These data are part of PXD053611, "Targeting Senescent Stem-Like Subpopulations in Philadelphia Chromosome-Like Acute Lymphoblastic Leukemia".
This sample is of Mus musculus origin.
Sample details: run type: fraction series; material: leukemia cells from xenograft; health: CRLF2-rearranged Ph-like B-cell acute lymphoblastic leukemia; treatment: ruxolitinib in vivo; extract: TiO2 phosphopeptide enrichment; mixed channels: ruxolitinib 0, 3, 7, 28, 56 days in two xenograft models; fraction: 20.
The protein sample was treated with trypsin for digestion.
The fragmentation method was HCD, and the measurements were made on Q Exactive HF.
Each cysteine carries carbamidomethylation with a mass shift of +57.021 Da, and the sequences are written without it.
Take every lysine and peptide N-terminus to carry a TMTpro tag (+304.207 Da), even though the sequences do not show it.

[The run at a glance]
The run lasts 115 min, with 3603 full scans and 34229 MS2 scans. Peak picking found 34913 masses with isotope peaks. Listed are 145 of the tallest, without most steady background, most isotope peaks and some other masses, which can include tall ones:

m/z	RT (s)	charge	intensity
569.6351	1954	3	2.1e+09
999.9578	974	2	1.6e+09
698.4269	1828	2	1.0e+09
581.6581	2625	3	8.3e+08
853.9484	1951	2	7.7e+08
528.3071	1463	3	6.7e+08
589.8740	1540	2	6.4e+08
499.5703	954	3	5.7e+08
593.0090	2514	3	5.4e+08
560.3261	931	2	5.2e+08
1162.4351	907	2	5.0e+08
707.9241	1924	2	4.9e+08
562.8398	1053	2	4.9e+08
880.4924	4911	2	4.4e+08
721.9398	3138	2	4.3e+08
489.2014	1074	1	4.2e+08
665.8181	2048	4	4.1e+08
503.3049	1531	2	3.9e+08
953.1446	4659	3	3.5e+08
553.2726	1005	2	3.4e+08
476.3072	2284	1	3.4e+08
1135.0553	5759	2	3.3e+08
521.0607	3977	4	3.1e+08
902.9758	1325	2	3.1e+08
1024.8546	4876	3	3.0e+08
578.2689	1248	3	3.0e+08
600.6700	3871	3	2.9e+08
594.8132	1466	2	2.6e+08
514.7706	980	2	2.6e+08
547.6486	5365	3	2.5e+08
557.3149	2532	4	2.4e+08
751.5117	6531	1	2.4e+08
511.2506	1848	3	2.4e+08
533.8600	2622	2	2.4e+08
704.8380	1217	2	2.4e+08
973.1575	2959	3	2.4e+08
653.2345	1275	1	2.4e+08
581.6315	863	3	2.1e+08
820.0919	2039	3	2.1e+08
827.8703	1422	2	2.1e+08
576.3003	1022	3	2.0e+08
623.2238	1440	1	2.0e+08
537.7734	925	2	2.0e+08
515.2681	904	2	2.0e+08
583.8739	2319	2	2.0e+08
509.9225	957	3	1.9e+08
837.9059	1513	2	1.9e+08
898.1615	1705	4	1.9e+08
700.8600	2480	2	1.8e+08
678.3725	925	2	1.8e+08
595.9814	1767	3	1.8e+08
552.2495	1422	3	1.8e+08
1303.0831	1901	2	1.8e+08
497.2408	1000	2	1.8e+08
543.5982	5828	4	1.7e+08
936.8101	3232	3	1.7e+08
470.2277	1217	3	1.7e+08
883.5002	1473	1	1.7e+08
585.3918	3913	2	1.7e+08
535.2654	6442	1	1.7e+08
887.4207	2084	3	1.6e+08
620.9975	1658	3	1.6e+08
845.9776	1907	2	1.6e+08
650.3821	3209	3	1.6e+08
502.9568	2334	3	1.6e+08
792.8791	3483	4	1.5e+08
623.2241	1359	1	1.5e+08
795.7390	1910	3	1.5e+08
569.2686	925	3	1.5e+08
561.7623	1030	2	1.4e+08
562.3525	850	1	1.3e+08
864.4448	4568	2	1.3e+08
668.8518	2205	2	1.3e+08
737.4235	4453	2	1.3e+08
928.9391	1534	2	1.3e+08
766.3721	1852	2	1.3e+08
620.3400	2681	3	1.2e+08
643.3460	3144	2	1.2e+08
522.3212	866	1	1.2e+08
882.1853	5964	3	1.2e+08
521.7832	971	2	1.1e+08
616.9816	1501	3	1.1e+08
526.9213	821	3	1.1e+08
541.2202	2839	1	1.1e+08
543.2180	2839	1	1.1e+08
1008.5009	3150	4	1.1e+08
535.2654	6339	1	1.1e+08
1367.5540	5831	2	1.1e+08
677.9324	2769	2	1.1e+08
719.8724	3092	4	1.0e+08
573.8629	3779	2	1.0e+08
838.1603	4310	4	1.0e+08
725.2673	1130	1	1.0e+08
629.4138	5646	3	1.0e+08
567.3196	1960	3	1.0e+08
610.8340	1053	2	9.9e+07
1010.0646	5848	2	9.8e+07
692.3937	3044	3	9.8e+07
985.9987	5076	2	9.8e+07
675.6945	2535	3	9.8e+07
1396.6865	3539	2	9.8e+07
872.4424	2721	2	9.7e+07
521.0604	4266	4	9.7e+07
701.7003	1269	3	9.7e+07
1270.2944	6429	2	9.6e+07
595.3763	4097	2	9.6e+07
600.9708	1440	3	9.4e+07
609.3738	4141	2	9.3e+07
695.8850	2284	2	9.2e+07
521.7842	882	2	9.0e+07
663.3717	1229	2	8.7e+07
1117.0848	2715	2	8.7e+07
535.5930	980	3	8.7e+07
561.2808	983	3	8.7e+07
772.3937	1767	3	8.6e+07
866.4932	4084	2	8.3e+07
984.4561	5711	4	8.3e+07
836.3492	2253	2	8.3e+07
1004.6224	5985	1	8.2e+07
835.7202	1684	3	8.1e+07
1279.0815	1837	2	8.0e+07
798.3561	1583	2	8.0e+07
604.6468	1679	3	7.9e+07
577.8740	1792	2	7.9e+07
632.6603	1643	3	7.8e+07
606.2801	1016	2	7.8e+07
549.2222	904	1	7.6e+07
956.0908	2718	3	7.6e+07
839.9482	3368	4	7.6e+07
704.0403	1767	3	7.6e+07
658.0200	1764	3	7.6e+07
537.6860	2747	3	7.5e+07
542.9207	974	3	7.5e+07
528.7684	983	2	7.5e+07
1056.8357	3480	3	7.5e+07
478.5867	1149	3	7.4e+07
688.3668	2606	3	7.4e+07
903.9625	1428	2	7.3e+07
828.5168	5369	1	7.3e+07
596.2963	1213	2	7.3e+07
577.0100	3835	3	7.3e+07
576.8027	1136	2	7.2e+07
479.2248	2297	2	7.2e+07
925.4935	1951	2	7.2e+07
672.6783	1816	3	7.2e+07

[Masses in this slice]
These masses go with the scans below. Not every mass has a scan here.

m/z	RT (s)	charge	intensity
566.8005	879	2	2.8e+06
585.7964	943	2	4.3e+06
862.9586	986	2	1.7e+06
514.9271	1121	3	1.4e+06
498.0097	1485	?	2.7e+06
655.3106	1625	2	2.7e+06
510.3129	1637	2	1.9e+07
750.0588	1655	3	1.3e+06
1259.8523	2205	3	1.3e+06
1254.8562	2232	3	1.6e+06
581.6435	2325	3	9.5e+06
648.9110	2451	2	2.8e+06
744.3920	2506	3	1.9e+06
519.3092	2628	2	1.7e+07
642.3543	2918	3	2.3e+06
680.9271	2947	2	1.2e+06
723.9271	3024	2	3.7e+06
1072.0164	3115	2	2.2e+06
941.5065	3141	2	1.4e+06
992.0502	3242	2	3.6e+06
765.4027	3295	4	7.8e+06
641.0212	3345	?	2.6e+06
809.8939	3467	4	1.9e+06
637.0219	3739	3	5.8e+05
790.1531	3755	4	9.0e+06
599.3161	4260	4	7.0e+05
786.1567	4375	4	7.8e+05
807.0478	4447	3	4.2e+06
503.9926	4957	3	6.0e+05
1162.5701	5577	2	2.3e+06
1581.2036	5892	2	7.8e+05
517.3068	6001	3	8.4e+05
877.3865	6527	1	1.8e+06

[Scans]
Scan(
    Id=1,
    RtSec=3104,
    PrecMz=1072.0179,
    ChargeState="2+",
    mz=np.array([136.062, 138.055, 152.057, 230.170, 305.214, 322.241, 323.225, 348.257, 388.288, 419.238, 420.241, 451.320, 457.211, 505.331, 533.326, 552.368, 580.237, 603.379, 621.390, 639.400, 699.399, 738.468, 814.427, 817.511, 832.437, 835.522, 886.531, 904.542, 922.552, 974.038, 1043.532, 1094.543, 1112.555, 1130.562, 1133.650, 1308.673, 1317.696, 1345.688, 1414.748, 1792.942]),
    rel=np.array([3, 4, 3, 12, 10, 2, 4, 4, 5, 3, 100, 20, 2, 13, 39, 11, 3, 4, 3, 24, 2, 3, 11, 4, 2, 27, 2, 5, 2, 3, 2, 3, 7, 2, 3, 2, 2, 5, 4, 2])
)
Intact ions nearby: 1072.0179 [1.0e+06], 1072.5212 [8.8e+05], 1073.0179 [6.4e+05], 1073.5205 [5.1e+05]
Ion assignments:
451.320	y1 +K
552.368	y2 +T
639.400	y3 +S
738.468	y4 +V
835.522	y5 +P
420.241	b1 +D
533.326	b2 +I
621.390	y3-H2O
817.511	y5-H2O
904.542	y6-H3PO4
1133.650	y8-H3PO4
699.399	b4-H3PO4
814.427	b5-H3PO4
1043.532	b7-H3PO4
505.331	a2
305.214	cleaved tag
Best candidate: DIPS[+79.9663]DTQS[+79.9663]PVSTK
Chance of being right: 75%
Other candidates: DIPSDT[+79.9663]QS[+79.9663]PVSTK, probability 25%
Localization is not certain.

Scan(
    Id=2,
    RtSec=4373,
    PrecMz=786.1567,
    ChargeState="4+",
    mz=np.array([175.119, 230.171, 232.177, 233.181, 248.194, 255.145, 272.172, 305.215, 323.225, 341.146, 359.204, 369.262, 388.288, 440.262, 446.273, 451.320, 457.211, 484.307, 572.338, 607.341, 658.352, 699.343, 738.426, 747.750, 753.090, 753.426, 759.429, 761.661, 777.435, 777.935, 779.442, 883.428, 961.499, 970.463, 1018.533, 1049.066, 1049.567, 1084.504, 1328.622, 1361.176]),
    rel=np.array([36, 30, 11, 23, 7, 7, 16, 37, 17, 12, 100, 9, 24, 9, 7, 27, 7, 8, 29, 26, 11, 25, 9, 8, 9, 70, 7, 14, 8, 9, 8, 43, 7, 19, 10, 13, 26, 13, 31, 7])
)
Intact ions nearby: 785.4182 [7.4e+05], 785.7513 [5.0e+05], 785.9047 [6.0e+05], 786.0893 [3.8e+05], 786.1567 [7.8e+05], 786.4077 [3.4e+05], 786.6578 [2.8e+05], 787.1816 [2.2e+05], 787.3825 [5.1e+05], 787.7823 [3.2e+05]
Ion assignments:
175.119	y1 +R
272.172	y2 +P
359.204	y3 +S
699.343	y6 +PQD
883.428	y8 +PS
970.463	y9 +S
1084.504	y10 +N
1328.622	y12 +PF
369.262	b1++ +K
484.307	b3++ +TE
607.341	b5++ +MD
255.145	y2-NH3
341.146	int. PQD
305.215	cleaved tag
Best candidate: KTEMDKS[+79.9663]PFNSPSPQDSPR at M+1
Chance of being right: 99%
Other candidates: n/a

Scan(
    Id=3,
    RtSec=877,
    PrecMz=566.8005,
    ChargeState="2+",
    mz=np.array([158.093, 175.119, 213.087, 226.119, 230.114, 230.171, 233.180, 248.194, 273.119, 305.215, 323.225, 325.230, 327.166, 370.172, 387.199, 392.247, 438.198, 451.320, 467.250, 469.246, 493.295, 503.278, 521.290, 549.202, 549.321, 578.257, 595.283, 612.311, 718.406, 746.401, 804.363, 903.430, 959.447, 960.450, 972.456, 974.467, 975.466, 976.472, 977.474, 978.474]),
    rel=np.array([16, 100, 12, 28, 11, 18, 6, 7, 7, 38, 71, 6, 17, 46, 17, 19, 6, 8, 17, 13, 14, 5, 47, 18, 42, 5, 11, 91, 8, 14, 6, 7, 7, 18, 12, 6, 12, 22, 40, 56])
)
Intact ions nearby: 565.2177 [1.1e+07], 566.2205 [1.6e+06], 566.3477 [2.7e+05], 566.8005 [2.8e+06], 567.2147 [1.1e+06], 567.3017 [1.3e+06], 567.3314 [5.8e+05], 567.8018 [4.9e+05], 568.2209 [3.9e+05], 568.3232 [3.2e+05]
Ion assignments:
175.119	y1 +R
387.199	y3 +PD
612.311	y5 +PQ
392.247	b1 +S
521.290	b2 +E
746.401	b4 +PQ
158.093	y1-NH3
273.119	y2-NH3
370.172	y3-NH3
595.283	y5-NH3
503.278	b2-H2O
493.295	a2
718.406	a4
213.087	int. PD
226.119	int. PQ
438.198	int. PQPD
305.215	cleaved tag
Best candidate: SEPQPDR
Chance of being right: 95%
Other candidates: n/a

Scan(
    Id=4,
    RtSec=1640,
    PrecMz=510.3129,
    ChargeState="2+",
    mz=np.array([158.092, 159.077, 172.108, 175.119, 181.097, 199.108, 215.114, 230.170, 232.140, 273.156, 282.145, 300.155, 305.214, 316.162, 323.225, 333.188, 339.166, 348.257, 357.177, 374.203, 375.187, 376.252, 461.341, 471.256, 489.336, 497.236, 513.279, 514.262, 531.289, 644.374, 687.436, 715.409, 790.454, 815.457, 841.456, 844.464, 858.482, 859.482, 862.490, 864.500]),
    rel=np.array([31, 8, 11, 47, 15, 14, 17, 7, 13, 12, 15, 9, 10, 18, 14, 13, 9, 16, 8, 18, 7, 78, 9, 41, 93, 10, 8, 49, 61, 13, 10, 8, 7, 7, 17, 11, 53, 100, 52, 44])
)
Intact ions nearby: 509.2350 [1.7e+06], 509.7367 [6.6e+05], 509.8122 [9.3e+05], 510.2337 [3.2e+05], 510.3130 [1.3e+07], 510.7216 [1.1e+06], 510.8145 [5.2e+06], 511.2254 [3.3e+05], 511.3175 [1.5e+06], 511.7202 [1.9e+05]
Ion assignments:
175.119	y1 +R
232.140	y2 +G
333.188	y3 +T
531.289	y5 +PT
644.374	y6 +I
376.252	b1 +A
489.336	b2 +I
687.436	b4 +PT
158.092	y1-NH3
215.114	y2-NH3
316.162	y3-NH3
513.279	y5-H2O
514.262	y5-NH3
348.257	a1
461.341	a2
159.077	int. TG
181.097	int. PT-H2O
199.108	int. PT
282.145	int. PTT-H2O
300.155	int. PTT
357.177	int. PTTG
305.214	cleaved tag
Best candidate: AIPTTGR
Chance of being right: 98%
Other candidates: n/a

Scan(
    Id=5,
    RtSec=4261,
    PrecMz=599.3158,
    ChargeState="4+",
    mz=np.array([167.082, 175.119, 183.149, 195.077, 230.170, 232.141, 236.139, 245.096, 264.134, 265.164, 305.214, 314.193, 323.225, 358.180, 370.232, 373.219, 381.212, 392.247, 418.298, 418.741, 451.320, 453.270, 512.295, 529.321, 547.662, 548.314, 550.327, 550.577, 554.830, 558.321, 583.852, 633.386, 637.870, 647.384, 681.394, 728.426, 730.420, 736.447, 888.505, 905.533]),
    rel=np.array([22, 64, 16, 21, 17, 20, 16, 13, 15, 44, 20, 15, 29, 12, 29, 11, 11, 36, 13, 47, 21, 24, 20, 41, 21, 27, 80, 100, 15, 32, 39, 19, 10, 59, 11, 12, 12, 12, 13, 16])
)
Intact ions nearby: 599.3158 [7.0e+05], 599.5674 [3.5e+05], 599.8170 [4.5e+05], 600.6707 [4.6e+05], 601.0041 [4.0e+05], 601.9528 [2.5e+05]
Ion assignments:
175.119	y1 +R
529.321	y4 +PTR
265.164	y4++
370.232	y6++ +PL
392.247	b1 +S
314.193	y2-NH3
512.295	y4-NH3
905.533	y8-H3PO4
453.270	y8-H3PO4++
637.870	y12-H3PO4++
558.321	b3-H3PO4
548.314	b8-H3PO4++
647.384	b10-H3PO4++
305.214	cleaved tag
Best candidate: SPS[+79.9663]PLRGNVVPS[+79.9663]PLPTRR
Chance of being right: 90%
Other candidates: n/a

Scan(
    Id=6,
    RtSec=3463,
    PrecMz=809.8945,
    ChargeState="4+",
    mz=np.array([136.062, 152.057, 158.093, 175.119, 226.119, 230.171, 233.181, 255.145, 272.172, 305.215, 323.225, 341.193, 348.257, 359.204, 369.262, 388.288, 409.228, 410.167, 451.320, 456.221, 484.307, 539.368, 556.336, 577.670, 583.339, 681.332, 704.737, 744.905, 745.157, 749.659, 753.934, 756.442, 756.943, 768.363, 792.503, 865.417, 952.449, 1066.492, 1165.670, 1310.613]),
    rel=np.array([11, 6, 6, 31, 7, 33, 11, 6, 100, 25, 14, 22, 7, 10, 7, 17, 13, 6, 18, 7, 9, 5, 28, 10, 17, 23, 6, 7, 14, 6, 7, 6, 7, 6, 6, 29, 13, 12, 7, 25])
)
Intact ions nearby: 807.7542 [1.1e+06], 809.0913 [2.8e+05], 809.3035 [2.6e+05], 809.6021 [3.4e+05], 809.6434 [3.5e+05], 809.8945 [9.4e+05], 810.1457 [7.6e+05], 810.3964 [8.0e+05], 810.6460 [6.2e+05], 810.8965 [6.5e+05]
Ion assignments:
175.119	y1 +R
272.172	y2 +P
369.262	b1++ +K
484.307	b3++ +TE
158.093	y1-NH3
255.145	y2-NH3
341.193	y3-H3PO4
456.221	y4-H3PO4
681.332	y6-H3PO4
768.363	y7-H3PO4
865.417	y8-H3PO4
952.449	y9-H3PO4
1066.492	y10-H3PO4
1310.613	y12-H3PO4
1165.670	b5-CH4SO
226.119	int. PQ
305.215	cleaved tag
Best candidate: KTEM[+15.9949]DKS[+79.9663]PFNSPSPQDS[+79.9663]PR
Chance of being right: 98%
Other candidates: n/a

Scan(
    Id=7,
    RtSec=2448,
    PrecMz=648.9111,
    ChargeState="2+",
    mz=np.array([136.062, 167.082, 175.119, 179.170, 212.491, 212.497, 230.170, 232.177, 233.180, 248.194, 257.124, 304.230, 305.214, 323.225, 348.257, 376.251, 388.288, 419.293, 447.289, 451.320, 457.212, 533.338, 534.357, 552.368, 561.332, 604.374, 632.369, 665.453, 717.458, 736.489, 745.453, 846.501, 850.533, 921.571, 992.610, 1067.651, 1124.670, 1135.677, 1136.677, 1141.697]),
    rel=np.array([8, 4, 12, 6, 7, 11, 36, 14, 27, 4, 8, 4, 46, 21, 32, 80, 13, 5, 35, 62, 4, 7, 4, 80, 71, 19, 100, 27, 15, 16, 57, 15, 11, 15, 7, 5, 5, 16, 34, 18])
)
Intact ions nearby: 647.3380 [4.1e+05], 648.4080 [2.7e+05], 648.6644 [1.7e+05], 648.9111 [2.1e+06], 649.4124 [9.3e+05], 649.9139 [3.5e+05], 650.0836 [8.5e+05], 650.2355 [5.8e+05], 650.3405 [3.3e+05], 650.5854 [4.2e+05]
Ion assignments:
451.320	y1 +K
552.368	y2 +T
665.453	y3 +I
736.489	y4 +A
850.533	y5 +N
921.571	y6 +A
376.251	b1 +A
447.289	b2 +A
561.332	b3 +N
632.369	b4 +A
745.453	b5 +I
846.501	b6 +T
534.357	y2-H2O
348.257	a1
419.293	a2
533.338	a3
604.374	a4
717.458	a5
257.124	int. ANA
305.214	cleaved tag
Best candidate: AANAITK
Chance of being right: 99%
Other candidates: n/a

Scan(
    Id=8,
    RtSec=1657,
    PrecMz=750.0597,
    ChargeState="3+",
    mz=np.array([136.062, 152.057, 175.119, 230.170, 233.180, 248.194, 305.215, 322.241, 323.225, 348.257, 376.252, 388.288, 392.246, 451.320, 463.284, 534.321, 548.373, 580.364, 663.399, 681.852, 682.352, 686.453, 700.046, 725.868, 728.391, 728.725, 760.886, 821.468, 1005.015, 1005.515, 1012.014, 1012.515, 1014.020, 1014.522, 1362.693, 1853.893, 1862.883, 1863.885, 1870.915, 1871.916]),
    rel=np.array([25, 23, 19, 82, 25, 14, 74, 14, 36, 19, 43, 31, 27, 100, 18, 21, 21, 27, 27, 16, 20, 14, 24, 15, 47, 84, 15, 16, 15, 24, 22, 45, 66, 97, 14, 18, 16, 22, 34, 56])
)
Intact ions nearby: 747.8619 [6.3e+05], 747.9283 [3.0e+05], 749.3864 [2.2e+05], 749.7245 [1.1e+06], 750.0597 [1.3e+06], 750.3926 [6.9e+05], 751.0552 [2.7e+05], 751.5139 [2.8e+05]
Ion assignments:
451.320	y1 +K
580.364	y2 +E
392.246	b1 +S
463.284	b2 +A
534.321	b3 +A
1362.693	b11
681.852	b11++
760.886	b13++ +SA
663.399	y3-CH4SO
821.468	y5-CH4SO
728.391	precursor-CH4SO+++
305.215	cleaved tag
682.352	b11++ isotope
728.725	precursor-CH4SO+++ isotope
Best candidate: SAAGNRAEATESAM[+15.9949]EK at M+1
Chance of being right: 99%
Other candidates: n/a

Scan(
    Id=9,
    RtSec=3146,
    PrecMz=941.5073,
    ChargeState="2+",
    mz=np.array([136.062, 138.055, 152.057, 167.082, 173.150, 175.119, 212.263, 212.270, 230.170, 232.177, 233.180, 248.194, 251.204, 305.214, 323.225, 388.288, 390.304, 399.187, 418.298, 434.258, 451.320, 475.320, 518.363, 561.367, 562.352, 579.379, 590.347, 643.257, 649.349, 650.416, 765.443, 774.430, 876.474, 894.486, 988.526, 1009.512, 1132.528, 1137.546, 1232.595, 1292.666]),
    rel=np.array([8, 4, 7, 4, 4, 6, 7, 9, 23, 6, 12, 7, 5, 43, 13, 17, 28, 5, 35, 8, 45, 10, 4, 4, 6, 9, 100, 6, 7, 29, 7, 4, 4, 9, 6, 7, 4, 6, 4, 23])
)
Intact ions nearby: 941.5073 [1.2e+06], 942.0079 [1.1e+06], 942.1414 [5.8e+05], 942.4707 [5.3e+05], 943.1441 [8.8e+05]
Ion assignments:
451.320	y1 +K
579.379	y2 +Q
650.416	y3 +A
765.443	y4 +D
894.486	y5 +E
1009.512	y6 +D
1292.666	y9 +PSV
418.298	b1 +I
475.320	b2 +G
590.347	b3 +D
774.430	b5 +PS
988.526	b7 +VD
1232.595	b9 +ED
561.367	y2-H2O
876.474	y5-H2O
390.304	a1
562.352	a3
399.187	int. DPSV
643.257	int. PSVDED
305.214	cleaved tag
Best candidate: IGDPSVDEDAQK
Chance of being right: 99%
Other candidates: n/a

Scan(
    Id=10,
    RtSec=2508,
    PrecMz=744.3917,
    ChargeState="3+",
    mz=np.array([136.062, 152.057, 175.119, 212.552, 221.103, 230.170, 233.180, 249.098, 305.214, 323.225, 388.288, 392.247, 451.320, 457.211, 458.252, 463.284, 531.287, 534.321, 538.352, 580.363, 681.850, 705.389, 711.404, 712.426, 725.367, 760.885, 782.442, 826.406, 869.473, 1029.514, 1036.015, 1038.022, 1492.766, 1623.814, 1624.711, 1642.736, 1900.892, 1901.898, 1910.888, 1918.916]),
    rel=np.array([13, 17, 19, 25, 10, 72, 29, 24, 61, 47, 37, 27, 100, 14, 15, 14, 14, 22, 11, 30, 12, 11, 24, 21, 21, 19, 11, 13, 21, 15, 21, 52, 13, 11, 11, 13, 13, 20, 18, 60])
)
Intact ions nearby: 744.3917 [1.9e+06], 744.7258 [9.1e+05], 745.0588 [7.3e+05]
Ion assignments:
451.320	y1 +K
580.363	y2 +E
711.404	y3 +M
782.442	y4 +A
869.473	y5 +S
392.247	b1 +S
463.284	b2 +A
534.321	b3 +A
705.389	b5 +GN
531.287	b8++ +RAE
681.850	b11++ +ATE
725.367	b12++ +S
760.885	b13++ +A
826.406	b14++ +M
458.252	b7-NH3++
305.214	cleaved tag
Best candidate: SAAGNRAEATESAMEK
Chance of being right: 99%
Other candidates: n/a

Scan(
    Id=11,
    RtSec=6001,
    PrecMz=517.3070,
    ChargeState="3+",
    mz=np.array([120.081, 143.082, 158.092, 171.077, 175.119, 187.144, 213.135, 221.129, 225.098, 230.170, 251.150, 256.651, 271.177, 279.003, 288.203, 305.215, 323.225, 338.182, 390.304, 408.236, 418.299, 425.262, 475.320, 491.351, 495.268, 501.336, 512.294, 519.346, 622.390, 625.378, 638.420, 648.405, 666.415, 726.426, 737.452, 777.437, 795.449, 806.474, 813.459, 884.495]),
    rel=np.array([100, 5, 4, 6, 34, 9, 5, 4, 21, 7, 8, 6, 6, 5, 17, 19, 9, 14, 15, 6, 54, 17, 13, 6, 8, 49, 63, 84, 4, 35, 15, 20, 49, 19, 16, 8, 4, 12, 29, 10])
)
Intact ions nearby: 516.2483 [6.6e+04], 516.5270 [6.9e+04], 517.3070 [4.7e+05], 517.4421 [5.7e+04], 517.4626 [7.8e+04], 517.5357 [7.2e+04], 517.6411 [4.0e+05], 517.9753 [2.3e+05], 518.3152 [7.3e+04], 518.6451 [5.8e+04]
Ion assignments:
175.119	y1 +R
288.203	y2 +L
425.262	y3 +H
213.135	y3++
512.294	y4 +S
256.651	y4++
625.378	y5 +L
726.426	y6 +T
813.459	y7 +S
884.495	y8 +A
418.299	b1 +L
519.346	b2 +T
666.415	b3 +F
737.452	b4 +A
158.092	y1-NH3
271.177	y2-NH3
408.236	y3-NH3
495.268	y4-NH3
795.449	y7-H2O
501.336	b2-H2O
648.405	b3-H2O
806.474	b5-H2O
390.304	a1
491.351	a2
638.420	a3
225.098	int. SH
251.150	int. HL
338.182	int. LSH
120.081	immonium F
305.215	cleaved tag
Best candidate: LTFASTLSHLR
Chance of being right: 99%
Other candidates: n/a

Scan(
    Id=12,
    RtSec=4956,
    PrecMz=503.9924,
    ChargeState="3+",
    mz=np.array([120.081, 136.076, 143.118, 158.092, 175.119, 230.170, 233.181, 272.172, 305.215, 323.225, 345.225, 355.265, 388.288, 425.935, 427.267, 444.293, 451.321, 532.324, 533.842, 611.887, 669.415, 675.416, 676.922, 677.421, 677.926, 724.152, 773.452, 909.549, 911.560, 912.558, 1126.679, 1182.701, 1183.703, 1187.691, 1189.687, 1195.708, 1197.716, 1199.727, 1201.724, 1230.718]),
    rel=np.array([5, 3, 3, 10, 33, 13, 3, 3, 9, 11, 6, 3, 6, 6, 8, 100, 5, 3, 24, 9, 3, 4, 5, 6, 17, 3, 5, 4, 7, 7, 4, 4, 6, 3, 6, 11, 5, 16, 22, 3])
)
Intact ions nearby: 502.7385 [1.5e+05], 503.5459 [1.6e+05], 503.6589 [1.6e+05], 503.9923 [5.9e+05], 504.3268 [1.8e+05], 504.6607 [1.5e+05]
Ion assignments:
175.119	y1 +R
345.225	y3 +GI
444.293	y4 +V
773.452	y7 +SLE
533.842	b4++
611.887	b6++ +VG
158.092	y1-NH3
427.267	y4-NH3
305.215	cleaved tag
Best candidate: KSLEVGIR
Chance of being right: 60%
Other candidates: KLTDVGIR, probability 25%
Different peptides fit this precursor.

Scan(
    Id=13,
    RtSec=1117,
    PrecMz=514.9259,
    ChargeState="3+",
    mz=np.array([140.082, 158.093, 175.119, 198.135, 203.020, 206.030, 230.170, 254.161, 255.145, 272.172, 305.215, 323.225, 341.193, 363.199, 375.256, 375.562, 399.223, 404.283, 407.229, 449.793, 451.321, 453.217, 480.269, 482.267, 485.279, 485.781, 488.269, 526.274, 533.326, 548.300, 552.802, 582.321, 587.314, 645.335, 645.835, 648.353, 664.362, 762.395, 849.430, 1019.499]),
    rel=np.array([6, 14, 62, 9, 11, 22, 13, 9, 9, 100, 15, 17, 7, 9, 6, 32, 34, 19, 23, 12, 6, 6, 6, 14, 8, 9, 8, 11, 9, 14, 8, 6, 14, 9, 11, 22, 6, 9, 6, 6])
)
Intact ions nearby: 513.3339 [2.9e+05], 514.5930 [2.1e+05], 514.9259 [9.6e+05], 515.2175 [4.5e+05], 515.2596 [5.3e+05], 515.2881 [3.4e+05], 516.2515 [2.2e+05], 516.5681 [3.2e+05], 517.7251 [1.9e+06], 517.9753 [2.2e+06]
Ion assignments:
175.119	y1 +R
272.172	y2 +P
404.283	b1 +V
533.326	b2 +E
648.353	b3 +D
762.395	b4 +N
849.430	b5 +S
552.802	b7++ +VR
158.093	y1-NH3
254.161	y2-H2O
255.145	y2-NH3
341.193	y3-H3PO4
399.223	y7-H3PO4++
587.314	b8-H3PO4++
482.267	precursor-H3PO4+++
305.215	cleaved tag
Best candidate: VEDNSVRS[+79.9663]PR
Chance of being right: 99%
Other candidates: n/a

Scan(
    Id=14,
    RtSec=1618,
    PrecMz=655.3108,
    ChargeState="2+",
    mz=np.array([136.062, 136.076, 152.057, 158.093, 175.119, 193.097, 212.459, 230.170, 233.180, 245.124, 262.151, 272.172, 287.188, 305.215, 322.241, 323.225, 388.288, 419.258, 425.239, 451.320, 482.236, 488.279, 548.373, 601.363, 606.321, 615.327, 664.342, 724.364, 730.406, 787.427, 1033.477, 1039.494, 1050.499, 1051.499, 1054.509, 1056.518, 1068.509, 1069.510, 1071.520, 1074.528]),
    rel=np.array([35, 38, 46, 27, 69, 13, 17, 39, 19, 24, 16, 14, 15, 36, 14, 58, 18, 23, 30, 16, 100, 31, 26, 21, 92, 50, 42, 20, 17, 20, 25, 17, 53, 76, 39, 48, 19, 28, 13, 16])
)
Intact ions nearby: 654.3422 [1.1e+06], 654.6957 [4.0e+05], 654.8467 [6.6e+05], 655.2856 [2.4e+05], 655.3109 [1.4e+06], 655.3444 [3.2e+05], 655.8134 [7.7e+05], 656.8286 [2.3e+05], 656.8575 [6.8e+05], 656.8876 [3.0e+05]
Ion assignments:
175.119	y1 +R
262.151	y2 +S
482.236	y4 +GY
724.364	y6 +LE
419.258	b1 +N
158.093	y1-NH3
245.124	y2-NH3
488.279	b2-H3PO4
601.363	b3-H3PO4
730.406	b4-H3PO4
787.427	b5-H3PO4
606.321	precursor-H3PO4++
136.076	immonium Y
305.215	cleaved tag
Best candidate: NS[+79.9663]LEGYSR
Chance of being right: 99%
Other candidates: n/a

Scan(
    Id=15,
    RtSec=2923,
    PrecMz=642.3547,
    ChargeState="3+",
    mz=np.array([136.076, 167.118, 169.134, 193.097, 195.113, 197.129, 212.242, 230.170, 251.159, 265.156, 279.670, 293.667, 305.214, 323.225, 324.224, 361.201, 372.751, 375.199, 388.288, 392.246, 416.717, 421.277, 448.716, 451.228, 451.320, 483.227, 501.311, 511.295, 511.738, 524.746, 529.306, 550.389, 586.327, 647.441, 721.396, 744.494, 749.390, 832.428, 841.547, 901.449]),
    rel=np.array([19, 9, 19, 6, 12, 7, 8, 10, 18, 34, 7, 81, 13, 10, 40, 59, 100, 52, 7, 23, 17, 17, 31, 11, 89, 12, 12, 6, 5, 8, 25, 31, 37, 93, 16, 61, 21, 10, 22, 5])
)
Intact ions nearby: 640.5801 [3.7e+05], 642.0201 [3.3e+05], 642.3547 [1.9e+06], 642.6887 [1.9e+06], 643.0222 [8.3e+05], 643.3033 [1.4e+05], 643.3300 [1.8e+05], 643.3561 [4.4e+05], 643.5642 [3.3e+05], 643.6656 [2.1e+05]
Ion assignments:
451.320	y1 +K
550.389	y2 +V
647.441	y3 +P
324.224	y3++
744.494	y4 +P
372.751	y4++
841.547	y5 +P
421.277	y5++
392.246	b1 +S
529.306	b2 +H
265.156	b2++
586.327	b3 +G
293.667	b3++
749.390	b4 +Y
375.199	b4++
448.716	b5++ +M[+15.9949]
511.295	b2-H2O
832.428	b5-CH4SO
483.227	b6-H2O++
501.311	a2
721.396	a4
167.118	int. PP-CO
169.134	int. PV-CO
195.113	int. PP
197.129	int. PV
136.076	immonium Y
305.214	cleaved tag
Best candidate: SHGYM[+15.9949]STPPPVK
Chance of being right: 99%
Other candidates: n/a

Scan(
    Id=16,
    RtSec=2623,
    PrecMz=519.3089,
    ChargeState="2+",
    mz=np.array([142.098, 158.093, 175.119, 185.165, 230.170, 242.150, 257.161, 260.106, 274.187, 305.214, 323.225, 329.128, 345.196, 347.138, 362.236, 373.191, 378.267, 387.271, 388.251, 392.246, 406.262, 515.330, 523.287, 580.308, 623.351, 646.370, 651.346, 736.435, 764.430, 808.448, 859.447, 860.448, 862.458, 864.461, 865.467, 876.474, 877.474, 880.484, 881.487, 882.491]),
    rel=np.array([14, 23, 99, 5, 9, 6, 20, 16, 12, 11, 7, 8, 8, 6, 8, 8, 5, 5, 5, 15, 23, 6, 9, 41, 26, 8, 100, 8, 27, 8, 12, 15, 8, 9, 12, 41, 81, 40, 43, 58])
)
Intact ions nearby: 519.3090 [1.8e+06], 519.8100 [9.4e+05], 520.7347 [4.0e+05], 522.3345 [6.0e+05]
Ion assignments:
175.119	y1 +R
274.187	y2 +V
387.271	y3 +L
515.330	y5 +GA
523.287	b2 +M[+15.9949]A
580.308	b3 +G
651.346	b4 +A
764.430	b5 +L
158.093	y1-NH3
257.161	y2-NH3
623.351	a4
736.435	a5
242.150	int. GAL
305.214	cleaved tag
Best candidate: M[+15.9949]AGALVR
Chance of being right: 99%
Other candidates: n/a

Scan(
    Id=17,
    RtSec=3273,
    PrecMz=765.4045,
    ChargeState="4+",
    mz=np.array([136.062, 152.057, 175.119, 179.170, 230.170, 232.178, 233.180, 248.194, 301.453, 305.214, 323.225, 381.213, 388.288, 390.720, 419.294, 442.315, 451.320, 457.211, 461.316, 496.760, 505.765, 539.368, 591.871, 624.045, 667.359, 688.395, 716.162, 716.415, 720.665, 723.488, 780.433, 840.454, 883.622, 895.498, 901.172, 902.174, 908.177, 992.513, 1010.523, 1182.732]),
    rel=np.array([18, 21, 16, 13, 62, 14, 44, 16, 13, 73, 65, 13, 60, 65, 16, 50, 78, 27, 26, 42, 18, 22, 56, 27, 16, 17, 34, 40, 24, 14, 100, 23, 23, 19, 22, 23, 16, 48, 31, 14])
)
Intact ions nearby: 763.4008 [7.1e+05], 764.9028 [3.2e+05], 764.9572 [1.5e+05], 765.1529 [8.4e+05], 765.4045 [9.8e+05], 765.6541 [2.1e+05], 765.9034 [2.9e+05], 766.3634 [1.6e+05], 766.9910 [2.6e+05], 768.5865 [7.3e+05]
Ion assignments: none
Best candidate: none found

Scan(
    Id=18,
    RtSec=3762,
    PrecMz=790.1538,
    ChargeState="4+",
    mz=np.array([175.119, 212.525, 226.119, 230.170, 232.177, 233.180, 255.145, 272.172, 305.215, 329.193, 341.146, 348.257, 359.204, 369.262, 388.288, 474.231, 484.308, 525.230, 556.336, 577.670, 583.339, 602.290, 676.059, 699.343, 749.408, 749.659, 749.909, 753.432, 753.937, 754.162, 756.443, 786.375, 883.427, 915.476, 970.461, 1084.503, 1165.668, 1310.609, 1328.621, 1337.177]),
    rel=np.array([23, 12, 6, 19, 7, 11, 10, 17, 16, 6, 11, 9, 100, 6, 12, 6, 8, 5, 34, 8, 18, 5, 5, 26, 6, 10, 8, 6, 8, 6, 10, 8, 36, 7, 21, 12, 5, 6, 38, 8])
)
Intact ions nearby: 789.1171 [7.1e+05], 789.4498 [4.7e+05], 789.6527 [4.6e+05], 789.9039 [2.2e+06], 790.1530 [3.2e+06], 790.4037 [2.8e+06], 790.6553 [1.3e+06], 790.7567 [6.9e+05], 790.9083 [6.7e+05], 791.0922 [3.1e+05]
Ion assignments:
175.119	y1 +R
272.172	y2 +P
359.204	y3 +S
474.231	y4 +D
602.290	y5 +Q
699.343	y6 +P
786.375	y7 +S
883.427	y8 +P
970.461	y9 +S
1084.503	y10 +N
1328.621	y12 +PF
369.262	b1++ +K
484.308	b3++ +TE
255.145	y2-NH3
1310.609	y12-H2O
915.476	y14-H3PO4++
1165.668	b5-CH4SO
226.119	int. PQ
341.146	int. PQD
525.230	int. PSPQD
305.215	cleaved tag
Best candidate: KTEM[+15.9949]DKS[+79.9663]PFNSPSPQDSPR at M+1
Chance of being right: 99%
Other candidates: n/a

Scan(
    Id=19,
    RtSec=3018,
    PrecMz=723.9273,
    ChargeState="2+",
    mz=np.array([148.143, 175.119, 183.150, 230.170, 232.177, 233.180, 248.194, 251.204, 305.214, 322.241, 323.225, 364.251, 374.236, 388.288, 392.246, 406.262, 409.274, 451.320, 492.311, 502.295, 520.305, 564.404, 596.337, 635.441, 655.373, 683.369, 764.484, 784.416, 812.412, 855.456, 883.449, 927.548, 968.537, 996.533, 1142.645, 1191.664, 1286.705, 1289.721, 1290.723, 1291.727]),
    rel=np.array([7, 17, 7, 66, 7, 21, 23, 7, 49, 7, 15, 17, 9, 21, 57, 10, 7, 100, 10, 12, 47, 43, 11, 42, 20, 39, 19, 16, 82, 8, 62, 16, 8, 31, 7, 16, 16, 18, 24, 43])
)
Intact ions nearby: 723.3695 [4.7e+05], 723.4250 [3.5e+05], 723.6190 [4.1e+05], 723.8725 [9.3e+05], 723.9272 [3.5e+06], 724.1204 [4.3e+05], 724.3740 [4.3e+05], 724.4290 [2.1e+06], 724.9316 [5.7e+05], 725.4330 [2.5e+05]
Ion assignments:
451.320	y1 +K
564.404	y2 +L
635.441	y3 +A
764.484	y4 +E
927.548	y5 +Y
392.246	b1 +S
520.305	b2 +Q
683.369	b3 +Y
812.412	b4 +E
883.449	b5 +A
996.533	b6 +L
374.236	y4-NH3++
502.295	b2-H2O
364.251	a1
492.311	a2
655.373	a3
784.416	a4
855.456	a5
968.537	a6
305.214	cleaved tag
Best candidate: SQYEALK
Chance of being right: 99%
Other candidates: n/a

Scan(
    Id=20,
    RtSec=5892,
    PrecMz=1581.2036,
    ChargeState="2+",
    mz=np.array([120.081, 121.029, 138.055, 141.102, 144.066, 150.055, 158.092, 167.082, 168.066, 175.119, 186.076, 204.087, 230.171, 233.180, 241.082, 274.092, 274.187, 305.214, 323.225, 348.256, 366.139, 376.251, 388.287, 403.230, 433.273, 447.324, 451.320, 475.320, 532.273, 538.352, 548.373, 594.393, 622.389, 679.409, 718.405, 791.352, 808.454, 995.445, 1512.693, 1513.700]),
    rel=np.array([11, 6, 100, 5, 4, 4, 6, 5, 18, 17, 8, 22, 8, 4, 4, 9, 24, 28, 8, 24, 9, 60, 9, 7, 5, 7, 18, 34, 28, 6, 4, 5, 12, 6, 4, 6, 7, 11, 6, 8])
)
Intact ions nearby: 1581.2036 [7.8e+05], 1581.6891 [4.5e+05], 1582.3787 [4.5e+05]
Ion assignments:
175.119	y1 +R
274.187	y2 +V
403.230	y3 +E
532.273	y4 +E
791.352	y7 +GSD
995.445	y9 +GF
1512.693	y13
376.251	b1 +A
475.320	b2 +V
622.389	b3 +F
679.409	b4 +G
808.454	b5 +E
158.092	y1-NH3
348.256	a1
447.324	a2
594.393	a3
120.081	immonium F
305.214	cleaved tag
1513.700	y13 isotope
Best candidate: AVFGES[+79.9663]GGGGGSGEDEQFLGFGSDEEVR at M+1
Chance of being right: 65%
Other candidates: AVFGESGGGGGS[+79.9663]GEDEQFLGFGSDEEVR at M+1, probability 25%
Localization is not certain.

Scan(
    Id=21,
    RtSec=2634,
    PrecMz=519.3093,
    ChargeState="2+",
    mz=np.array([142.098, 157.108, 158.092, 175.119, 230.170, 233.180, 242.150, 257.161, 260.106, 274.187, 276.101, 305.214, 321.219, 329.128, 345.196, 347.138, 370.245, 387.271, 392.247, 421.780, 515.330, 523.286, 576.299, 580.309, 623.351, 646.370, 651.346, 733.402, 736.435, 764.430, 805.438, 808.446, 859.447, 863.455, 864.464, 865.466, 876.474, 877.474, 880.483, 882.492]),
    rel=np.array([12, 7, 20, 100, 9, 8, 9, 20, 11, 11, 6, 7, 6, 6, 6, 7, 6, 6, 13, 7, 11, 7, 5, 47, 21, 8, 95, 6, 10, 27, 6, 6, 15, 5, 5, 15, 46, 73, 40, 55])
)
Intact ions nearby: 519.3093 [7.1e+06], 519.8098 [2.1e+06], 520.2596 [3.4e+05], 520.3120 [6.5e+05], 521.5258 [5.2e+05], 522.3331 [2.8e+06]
The same precursor as scan 16 and at about the same time. Recurring here: scan 16's b2, b3, b4, b5, y1, y2, y3 and y5.
Ion assignments:
175.119	y1 +R
274.187	y2 +V
387.271	y3 +L
515.330	y5 +GA
523.286	b2 +M[+15.9949]A
580.309	b3 +G
651.346	b4 +A
764.430	b5 +L
157.108	y1-H2O
158.092	y1-NH3
257.161	y2-NH3
370.245	y3-NH3
623.351	a4
736.435	a5
242.150	int. GAL
305.214	cleaved tag
Best candidate: M[+15.9949]AGALVR
Chance of being right: 95%
Other candidates: n/a

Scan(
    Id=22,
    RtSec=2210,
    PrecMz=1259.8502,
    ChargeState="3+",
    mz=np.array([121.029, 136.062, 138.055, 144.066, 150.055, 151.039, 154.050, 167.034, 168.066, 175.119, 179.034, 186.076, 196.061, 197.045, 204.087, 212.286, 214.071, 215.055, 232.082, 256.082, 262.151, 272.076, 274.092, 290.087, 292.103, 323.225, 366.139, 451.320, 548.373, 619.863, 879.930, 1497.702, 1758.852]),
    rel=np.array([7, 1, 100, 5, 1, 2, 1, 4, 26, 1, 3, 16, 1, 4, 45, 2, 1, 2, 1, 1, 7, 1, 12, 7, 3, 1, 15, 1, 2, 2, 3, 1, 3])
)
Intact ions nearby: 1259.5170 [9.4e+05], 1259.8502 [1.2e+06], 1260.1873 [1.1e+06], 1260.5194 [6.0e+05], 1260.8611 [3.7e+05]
Ion assignments: none
Best candidate: no peptide assigned

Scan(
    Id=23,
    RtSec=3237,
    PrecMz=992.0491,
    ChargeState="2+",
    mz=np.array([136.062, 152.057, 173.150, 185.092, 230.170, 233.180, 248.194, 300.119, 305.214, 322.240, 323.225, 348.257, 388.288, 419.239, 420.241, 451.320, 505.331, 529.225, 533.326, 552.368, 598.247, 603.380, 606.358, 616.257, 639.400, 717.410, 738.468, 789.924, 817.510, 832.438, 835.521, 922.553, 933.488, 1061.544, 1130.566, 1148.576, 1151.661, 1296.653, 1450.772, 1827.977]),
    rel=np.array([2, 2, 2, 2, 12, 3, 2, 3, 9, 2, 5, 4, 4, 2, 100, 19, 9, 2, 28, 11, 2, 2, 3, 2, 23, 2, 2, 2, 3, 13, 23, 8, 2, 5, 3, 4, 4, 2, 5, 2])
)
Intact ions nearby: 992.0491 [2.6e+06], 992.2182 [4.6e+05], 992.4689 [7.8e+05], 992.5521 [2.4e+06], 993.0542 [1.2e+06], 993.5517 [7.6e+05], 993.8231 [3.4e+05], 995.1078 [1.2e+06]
Ion assignments:
451.320	y1 +K
552.368	y2 +T
639.400	y3 +S
738.468	y4 +V
835.521	y5 +P
922.553	y6 +S
1151.661	y8 +TQ
1450.772	y11 +PSD
420.241	b1 +D
533.326	b2 +I
717.410	b4 +PS
832.438	b5 +D
933.488	b6 +T
1061.544	b7 +Q
1148.576	b8 +S
817.510	y5-H2O
1130.566	b8-H2O
505.331	a2
185.092	int. PS
300.119	int. PSD
529.225	int. PSDTQ
616.257	int. PSDTQS
305.214	cleaved tag
Best candidate: DIPSDTQSPVSTK
Chance of being right: 99%
Other candidates: n/a

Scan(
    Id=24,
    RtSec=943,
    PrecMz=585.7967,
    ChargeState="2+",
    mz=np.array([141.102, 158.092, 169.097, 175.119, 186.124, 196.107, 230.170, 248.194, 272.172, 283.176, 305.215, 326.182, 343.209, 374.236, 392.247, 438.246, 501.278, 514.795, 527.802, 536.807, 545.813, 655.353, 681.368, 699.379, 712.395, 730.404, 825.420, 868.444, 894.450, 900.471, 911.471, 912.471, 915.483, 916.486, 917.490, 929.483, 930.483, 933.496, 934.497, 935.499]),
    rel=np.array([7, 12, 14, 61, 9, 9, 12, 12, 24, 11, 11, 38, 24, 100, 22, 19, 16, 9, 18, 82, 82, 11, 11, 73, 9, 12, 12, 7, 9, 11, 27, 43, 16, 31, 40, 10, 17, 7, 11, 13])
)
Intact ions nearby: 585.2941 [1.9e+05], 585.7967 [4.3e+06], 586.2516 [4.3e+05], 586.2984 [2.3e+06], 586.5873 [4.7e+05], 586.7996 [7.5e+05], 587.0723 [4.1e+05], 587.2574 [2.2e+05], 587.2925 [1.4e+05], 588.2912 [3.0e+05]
Ion assignments:
175.119	y1 +R
343.209	y3 +PA
501.278	y5 +GT
699.379	y7 +PT
158.092	y1-NH3
326.182	y3-NH3
681.368	y7-H2O
730.404	b5-H3PO4
536.807	precursor-H3PO4++
305.215	cleaved tag
Best candidate: S[+79.9663]PTGTPAR
Chance of being right: 80%
Other candidates: n/a

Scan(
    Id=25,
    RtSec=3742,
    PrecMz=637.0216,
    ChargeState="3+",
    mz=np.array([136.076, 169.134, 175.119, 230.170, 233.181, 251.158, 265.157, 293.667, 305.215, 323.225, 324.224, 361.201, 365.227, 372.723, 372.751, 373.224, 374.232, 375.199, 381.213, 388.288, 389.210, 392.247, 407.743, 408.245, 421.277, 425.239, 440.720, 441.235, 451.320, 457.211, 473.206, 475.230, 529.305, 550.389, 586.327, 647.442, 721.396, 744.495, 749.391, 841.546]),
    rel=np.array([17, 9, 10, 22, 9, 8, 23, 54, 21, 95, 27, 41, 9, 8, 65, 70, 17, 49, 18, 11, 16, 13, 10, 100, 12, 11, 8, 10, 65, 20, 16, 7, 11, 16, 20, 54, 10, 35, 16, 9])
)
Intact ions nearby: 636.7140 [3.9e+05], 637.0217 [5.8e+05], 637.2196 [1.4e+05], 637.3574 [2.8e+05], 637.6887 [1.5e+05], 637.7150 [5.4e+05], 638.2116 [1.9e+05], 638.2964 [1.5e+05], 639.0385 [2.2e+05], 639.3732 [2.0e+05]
Relative to scan 15, the neutral mass is about 16.00 Da lighter. Recurring here: that scan's y1, y2, y3, y3++, y4, y4++, y5 and y5++. Shifted by that mass, divided by the ion's charge: that scan's b5++ to 440.720.
Ion assignments:
451.320	y1 +K
550.389	y2 +V
647.442	y3 +P
324.224	y3++
744.495	y4 +P
372.751	y4++
841.546	y5 +P
421.277	y5++
392.247	b1 +S
529.305	b2 +H
265.157	b2++
586.327	b3 +G
293.667	b3++
749.391	b4 +Y
375.199	b4++
440.720	b5++ +M
475.230	b6-H2O++
721.396	a4
136.076	immonium Y
305.215	cleaved tag
Best candidate: SHGYMSTPPPVK
Chance of being right: 99%
Other candidates: n/a

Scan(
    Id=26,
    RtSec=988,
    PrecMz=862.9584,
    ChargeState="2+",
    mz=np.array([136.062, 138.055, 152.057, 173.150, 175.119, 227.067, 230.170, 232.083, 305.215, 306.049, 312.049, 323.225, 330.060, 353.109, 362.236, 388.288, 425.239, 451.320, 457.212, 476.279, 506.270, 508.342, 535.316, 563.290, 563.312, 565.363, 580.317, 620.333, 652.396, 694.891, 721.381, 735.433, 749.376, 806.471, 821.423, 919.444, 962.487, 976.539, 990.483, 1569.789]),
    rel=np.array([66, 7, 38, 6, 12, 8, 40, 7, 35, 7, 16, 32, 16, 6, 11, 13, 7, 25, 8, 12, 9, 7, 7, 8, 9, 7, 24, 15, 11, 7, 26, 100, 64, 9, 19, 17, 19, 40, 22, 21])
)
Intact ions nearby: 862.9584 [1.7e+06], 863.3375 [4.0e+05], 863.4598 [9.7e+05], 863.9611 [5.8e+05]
Ion assignments:
451.320	y1 +K
565.363	y2 +N
735.433	y4 +P[+15.9949]G
806.471	y5 +A
976.539	y7 +P[+15.9949]G
362.236	b1 +G
476.279	b2 +N
563.312	b3 +S
620.333	b4 +G
749.376	b5 +E
919.444	b7 +P[+15.9949]G
990.483	b8 +A
535.316	a3
721.381	a5
962.487	a8
305.215	cleaved tag
Best candidate: GNSGEP[+15.9949]GAP[+15.9949]GNK
Chance of being right: 75%
Other candidates: n/a

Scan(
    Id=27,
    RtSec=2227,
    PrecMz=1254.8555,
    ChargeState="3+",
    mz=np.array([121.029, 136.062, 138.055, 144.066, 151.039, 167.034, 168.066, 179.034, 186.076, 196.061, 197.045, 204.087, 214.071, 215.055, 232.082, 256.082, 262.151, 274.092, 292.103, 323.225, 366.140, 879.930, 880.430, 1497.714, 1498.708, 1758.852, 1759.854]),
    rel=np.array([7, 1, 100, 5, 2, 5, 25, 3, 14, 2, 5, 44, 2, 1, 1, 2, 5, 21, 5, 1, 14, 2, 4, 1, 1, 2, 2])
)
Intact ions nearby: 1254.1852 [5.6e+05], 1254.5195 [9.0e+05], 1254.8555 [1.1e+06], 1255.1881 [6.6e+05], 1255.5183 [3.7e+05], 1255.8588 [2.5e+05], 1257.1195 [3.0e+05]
Ion assignments: none
Best candidate: no confident match

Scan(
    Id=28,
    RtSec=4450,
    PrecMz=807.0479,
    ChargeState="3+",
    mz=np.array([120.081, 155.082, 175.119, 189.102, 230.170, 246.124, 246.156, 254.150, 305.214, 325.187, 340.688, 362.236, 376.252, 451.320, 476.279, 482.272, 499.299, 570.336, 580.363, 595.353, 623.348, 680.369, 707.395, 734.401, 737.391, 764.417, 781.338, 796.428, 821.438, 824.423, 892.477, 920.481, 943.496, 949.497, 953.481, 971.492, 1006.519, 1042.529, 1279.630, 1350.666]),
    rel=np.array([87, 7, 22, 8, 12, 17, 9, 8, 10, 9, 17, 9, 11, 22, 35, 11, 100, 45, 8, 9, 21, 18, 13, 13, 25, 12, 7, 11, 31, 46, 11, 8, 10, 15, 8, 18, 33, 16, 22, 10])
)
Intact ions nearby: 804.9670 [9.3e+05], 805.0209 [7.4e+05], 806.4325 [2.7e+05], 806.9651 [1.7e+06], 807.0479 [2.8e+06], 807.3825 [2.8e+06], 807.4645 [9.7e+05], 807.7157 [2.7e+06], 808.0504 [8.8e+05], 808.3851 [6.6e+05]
Ion assignments:
175.119	y1 +R
246.156	y2 +A
499.299	y5 +PGV
570.336	y6 +A
707.395	y7 +H
764.417	y8 +G
821.438	y9 +G
892.477	y10 +A
949.497	y11 +G
1006.519	y12 +G
362.236	b1 +G
476.279	b2 +N
623.348	b3 +F
680.369	b4 +G
737.391	b5 +G
824.423	b6 +S
971.492	b7 +F
1042.529	b8 +A
482.272	y5-NH3
1279.630	y15-H3PO4
1350.666	y16-H3PO4
953.481	b7-H2O
595.353	a3
796.428	a6
943.496	a7
155.082	int. PG
254.150	int. PGV
325.187	int. APGV
120.081	immonium F
305.214	cleaved tag
Best candidate: GNFGGSFAGS[+79.9663]FGGAGGHAPGVAR
Chance of being right: 99%
Other candidates: n/a

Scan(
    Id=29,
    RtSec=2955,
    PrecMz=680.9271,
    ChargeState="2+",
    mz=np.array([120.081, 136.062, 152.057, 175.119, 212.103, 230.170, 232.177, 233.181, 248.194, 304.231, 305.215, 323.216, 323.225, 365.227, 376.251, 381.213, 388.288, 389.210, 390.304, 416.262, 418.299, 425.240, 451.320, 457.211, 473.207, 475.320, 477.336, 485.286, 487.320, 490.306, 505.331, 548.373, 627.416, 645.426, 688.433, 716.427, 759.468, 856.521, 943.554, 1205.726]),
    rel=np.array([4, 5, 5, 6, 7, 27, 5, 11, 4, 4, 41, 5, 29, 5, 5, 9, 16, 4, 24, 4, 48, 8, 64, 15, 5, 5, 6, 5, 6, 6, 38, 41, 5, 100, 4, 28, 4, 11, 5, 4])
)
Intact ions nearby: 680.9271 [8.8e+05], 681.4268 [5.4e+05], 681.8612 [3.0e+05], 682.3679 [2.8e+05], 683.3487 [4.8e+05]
Ion assignments:
451.320	y1 +K
548.373	y2 +P
645.426	y3 +P
759.468	y4 +N
856.521	y5 +P
943.554	y6 +S
418.299	b1 +L
505.331	b2 +S
716.427	b4 +PN
627.416	y3-H2O
487.320	b2-H2O
390.304	a1
477.336	a2
688.433	a4
212.103	int. PN
305.215	cleaved tag
Best candidate: LSPNPPK
Chance of being right: 99%
Other candidates: n/a

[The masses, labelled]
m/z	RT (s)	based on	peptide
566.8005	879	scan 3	SEPQPDR
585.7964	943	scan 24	S[+79.9663]PTGTPAR (uncertain)
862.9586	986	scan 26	GNSGEP[+15.9949]GAP[+15.9949]GNK (uncertain)
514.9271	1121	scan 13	VEDNSVRS[+79.9663]PR
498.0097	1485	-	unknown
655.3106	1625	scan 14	NS[+79.9663]LEGYSR
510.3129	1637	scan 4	AIPTTGR
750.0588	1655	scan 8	SAAGNRAEATESAM[+15.9949]EK at M+1
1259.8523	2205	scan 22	unknown
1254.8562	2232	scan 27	unknown
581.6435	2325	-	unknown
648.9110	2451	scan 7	AANAITK
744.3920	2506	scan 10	SAAGNRAEATESAMEK
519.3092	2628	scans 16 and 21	M[+15.9949]AGALVR
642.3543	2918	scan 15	SHGYM[+15.9949]STPPPVK
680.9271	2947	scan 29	LSPNPPK
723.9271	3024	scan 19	SQYEALK
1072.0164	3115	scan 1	DIPS[+79.9663]DTQS[+79.9663]PVSTK (site uncertain)
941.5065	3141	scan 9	IGDPSVDEDAQK
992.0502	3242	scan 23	DIPSDTQSPVSTK
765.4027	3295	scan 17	unknown
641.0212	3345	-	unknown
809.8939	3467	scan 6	KTEM[+15.9949]DKS[+79.9663]PFNSPSPQDS[+79.9663]PR
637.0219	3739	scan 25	SHGYMSTPPPVK
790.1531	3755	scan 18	KTEM[+15.9949]DKS[+79.9663]PFNSPSPQDSPR at M+1
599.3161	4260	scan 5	SPS[+79.9663]PLRGNVVPS[+79.9663]PLPTRR
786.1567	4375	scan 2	KTEMDKS[+79.9663]PFNSPSPQDSPR at M+1
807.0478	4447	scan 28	GNFGGSFAGS[+79.9663]FGGAGGHAPGVAR
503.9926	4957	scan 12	KSLEVGIR (uncertain)
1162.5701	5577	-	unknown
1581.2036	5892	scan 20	AVFGES[+79.9663]GGGGGSGEDEQFLGFGSDEEVR at M+1 (site uncertain)
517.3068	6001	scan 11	LTFASTLSHLR
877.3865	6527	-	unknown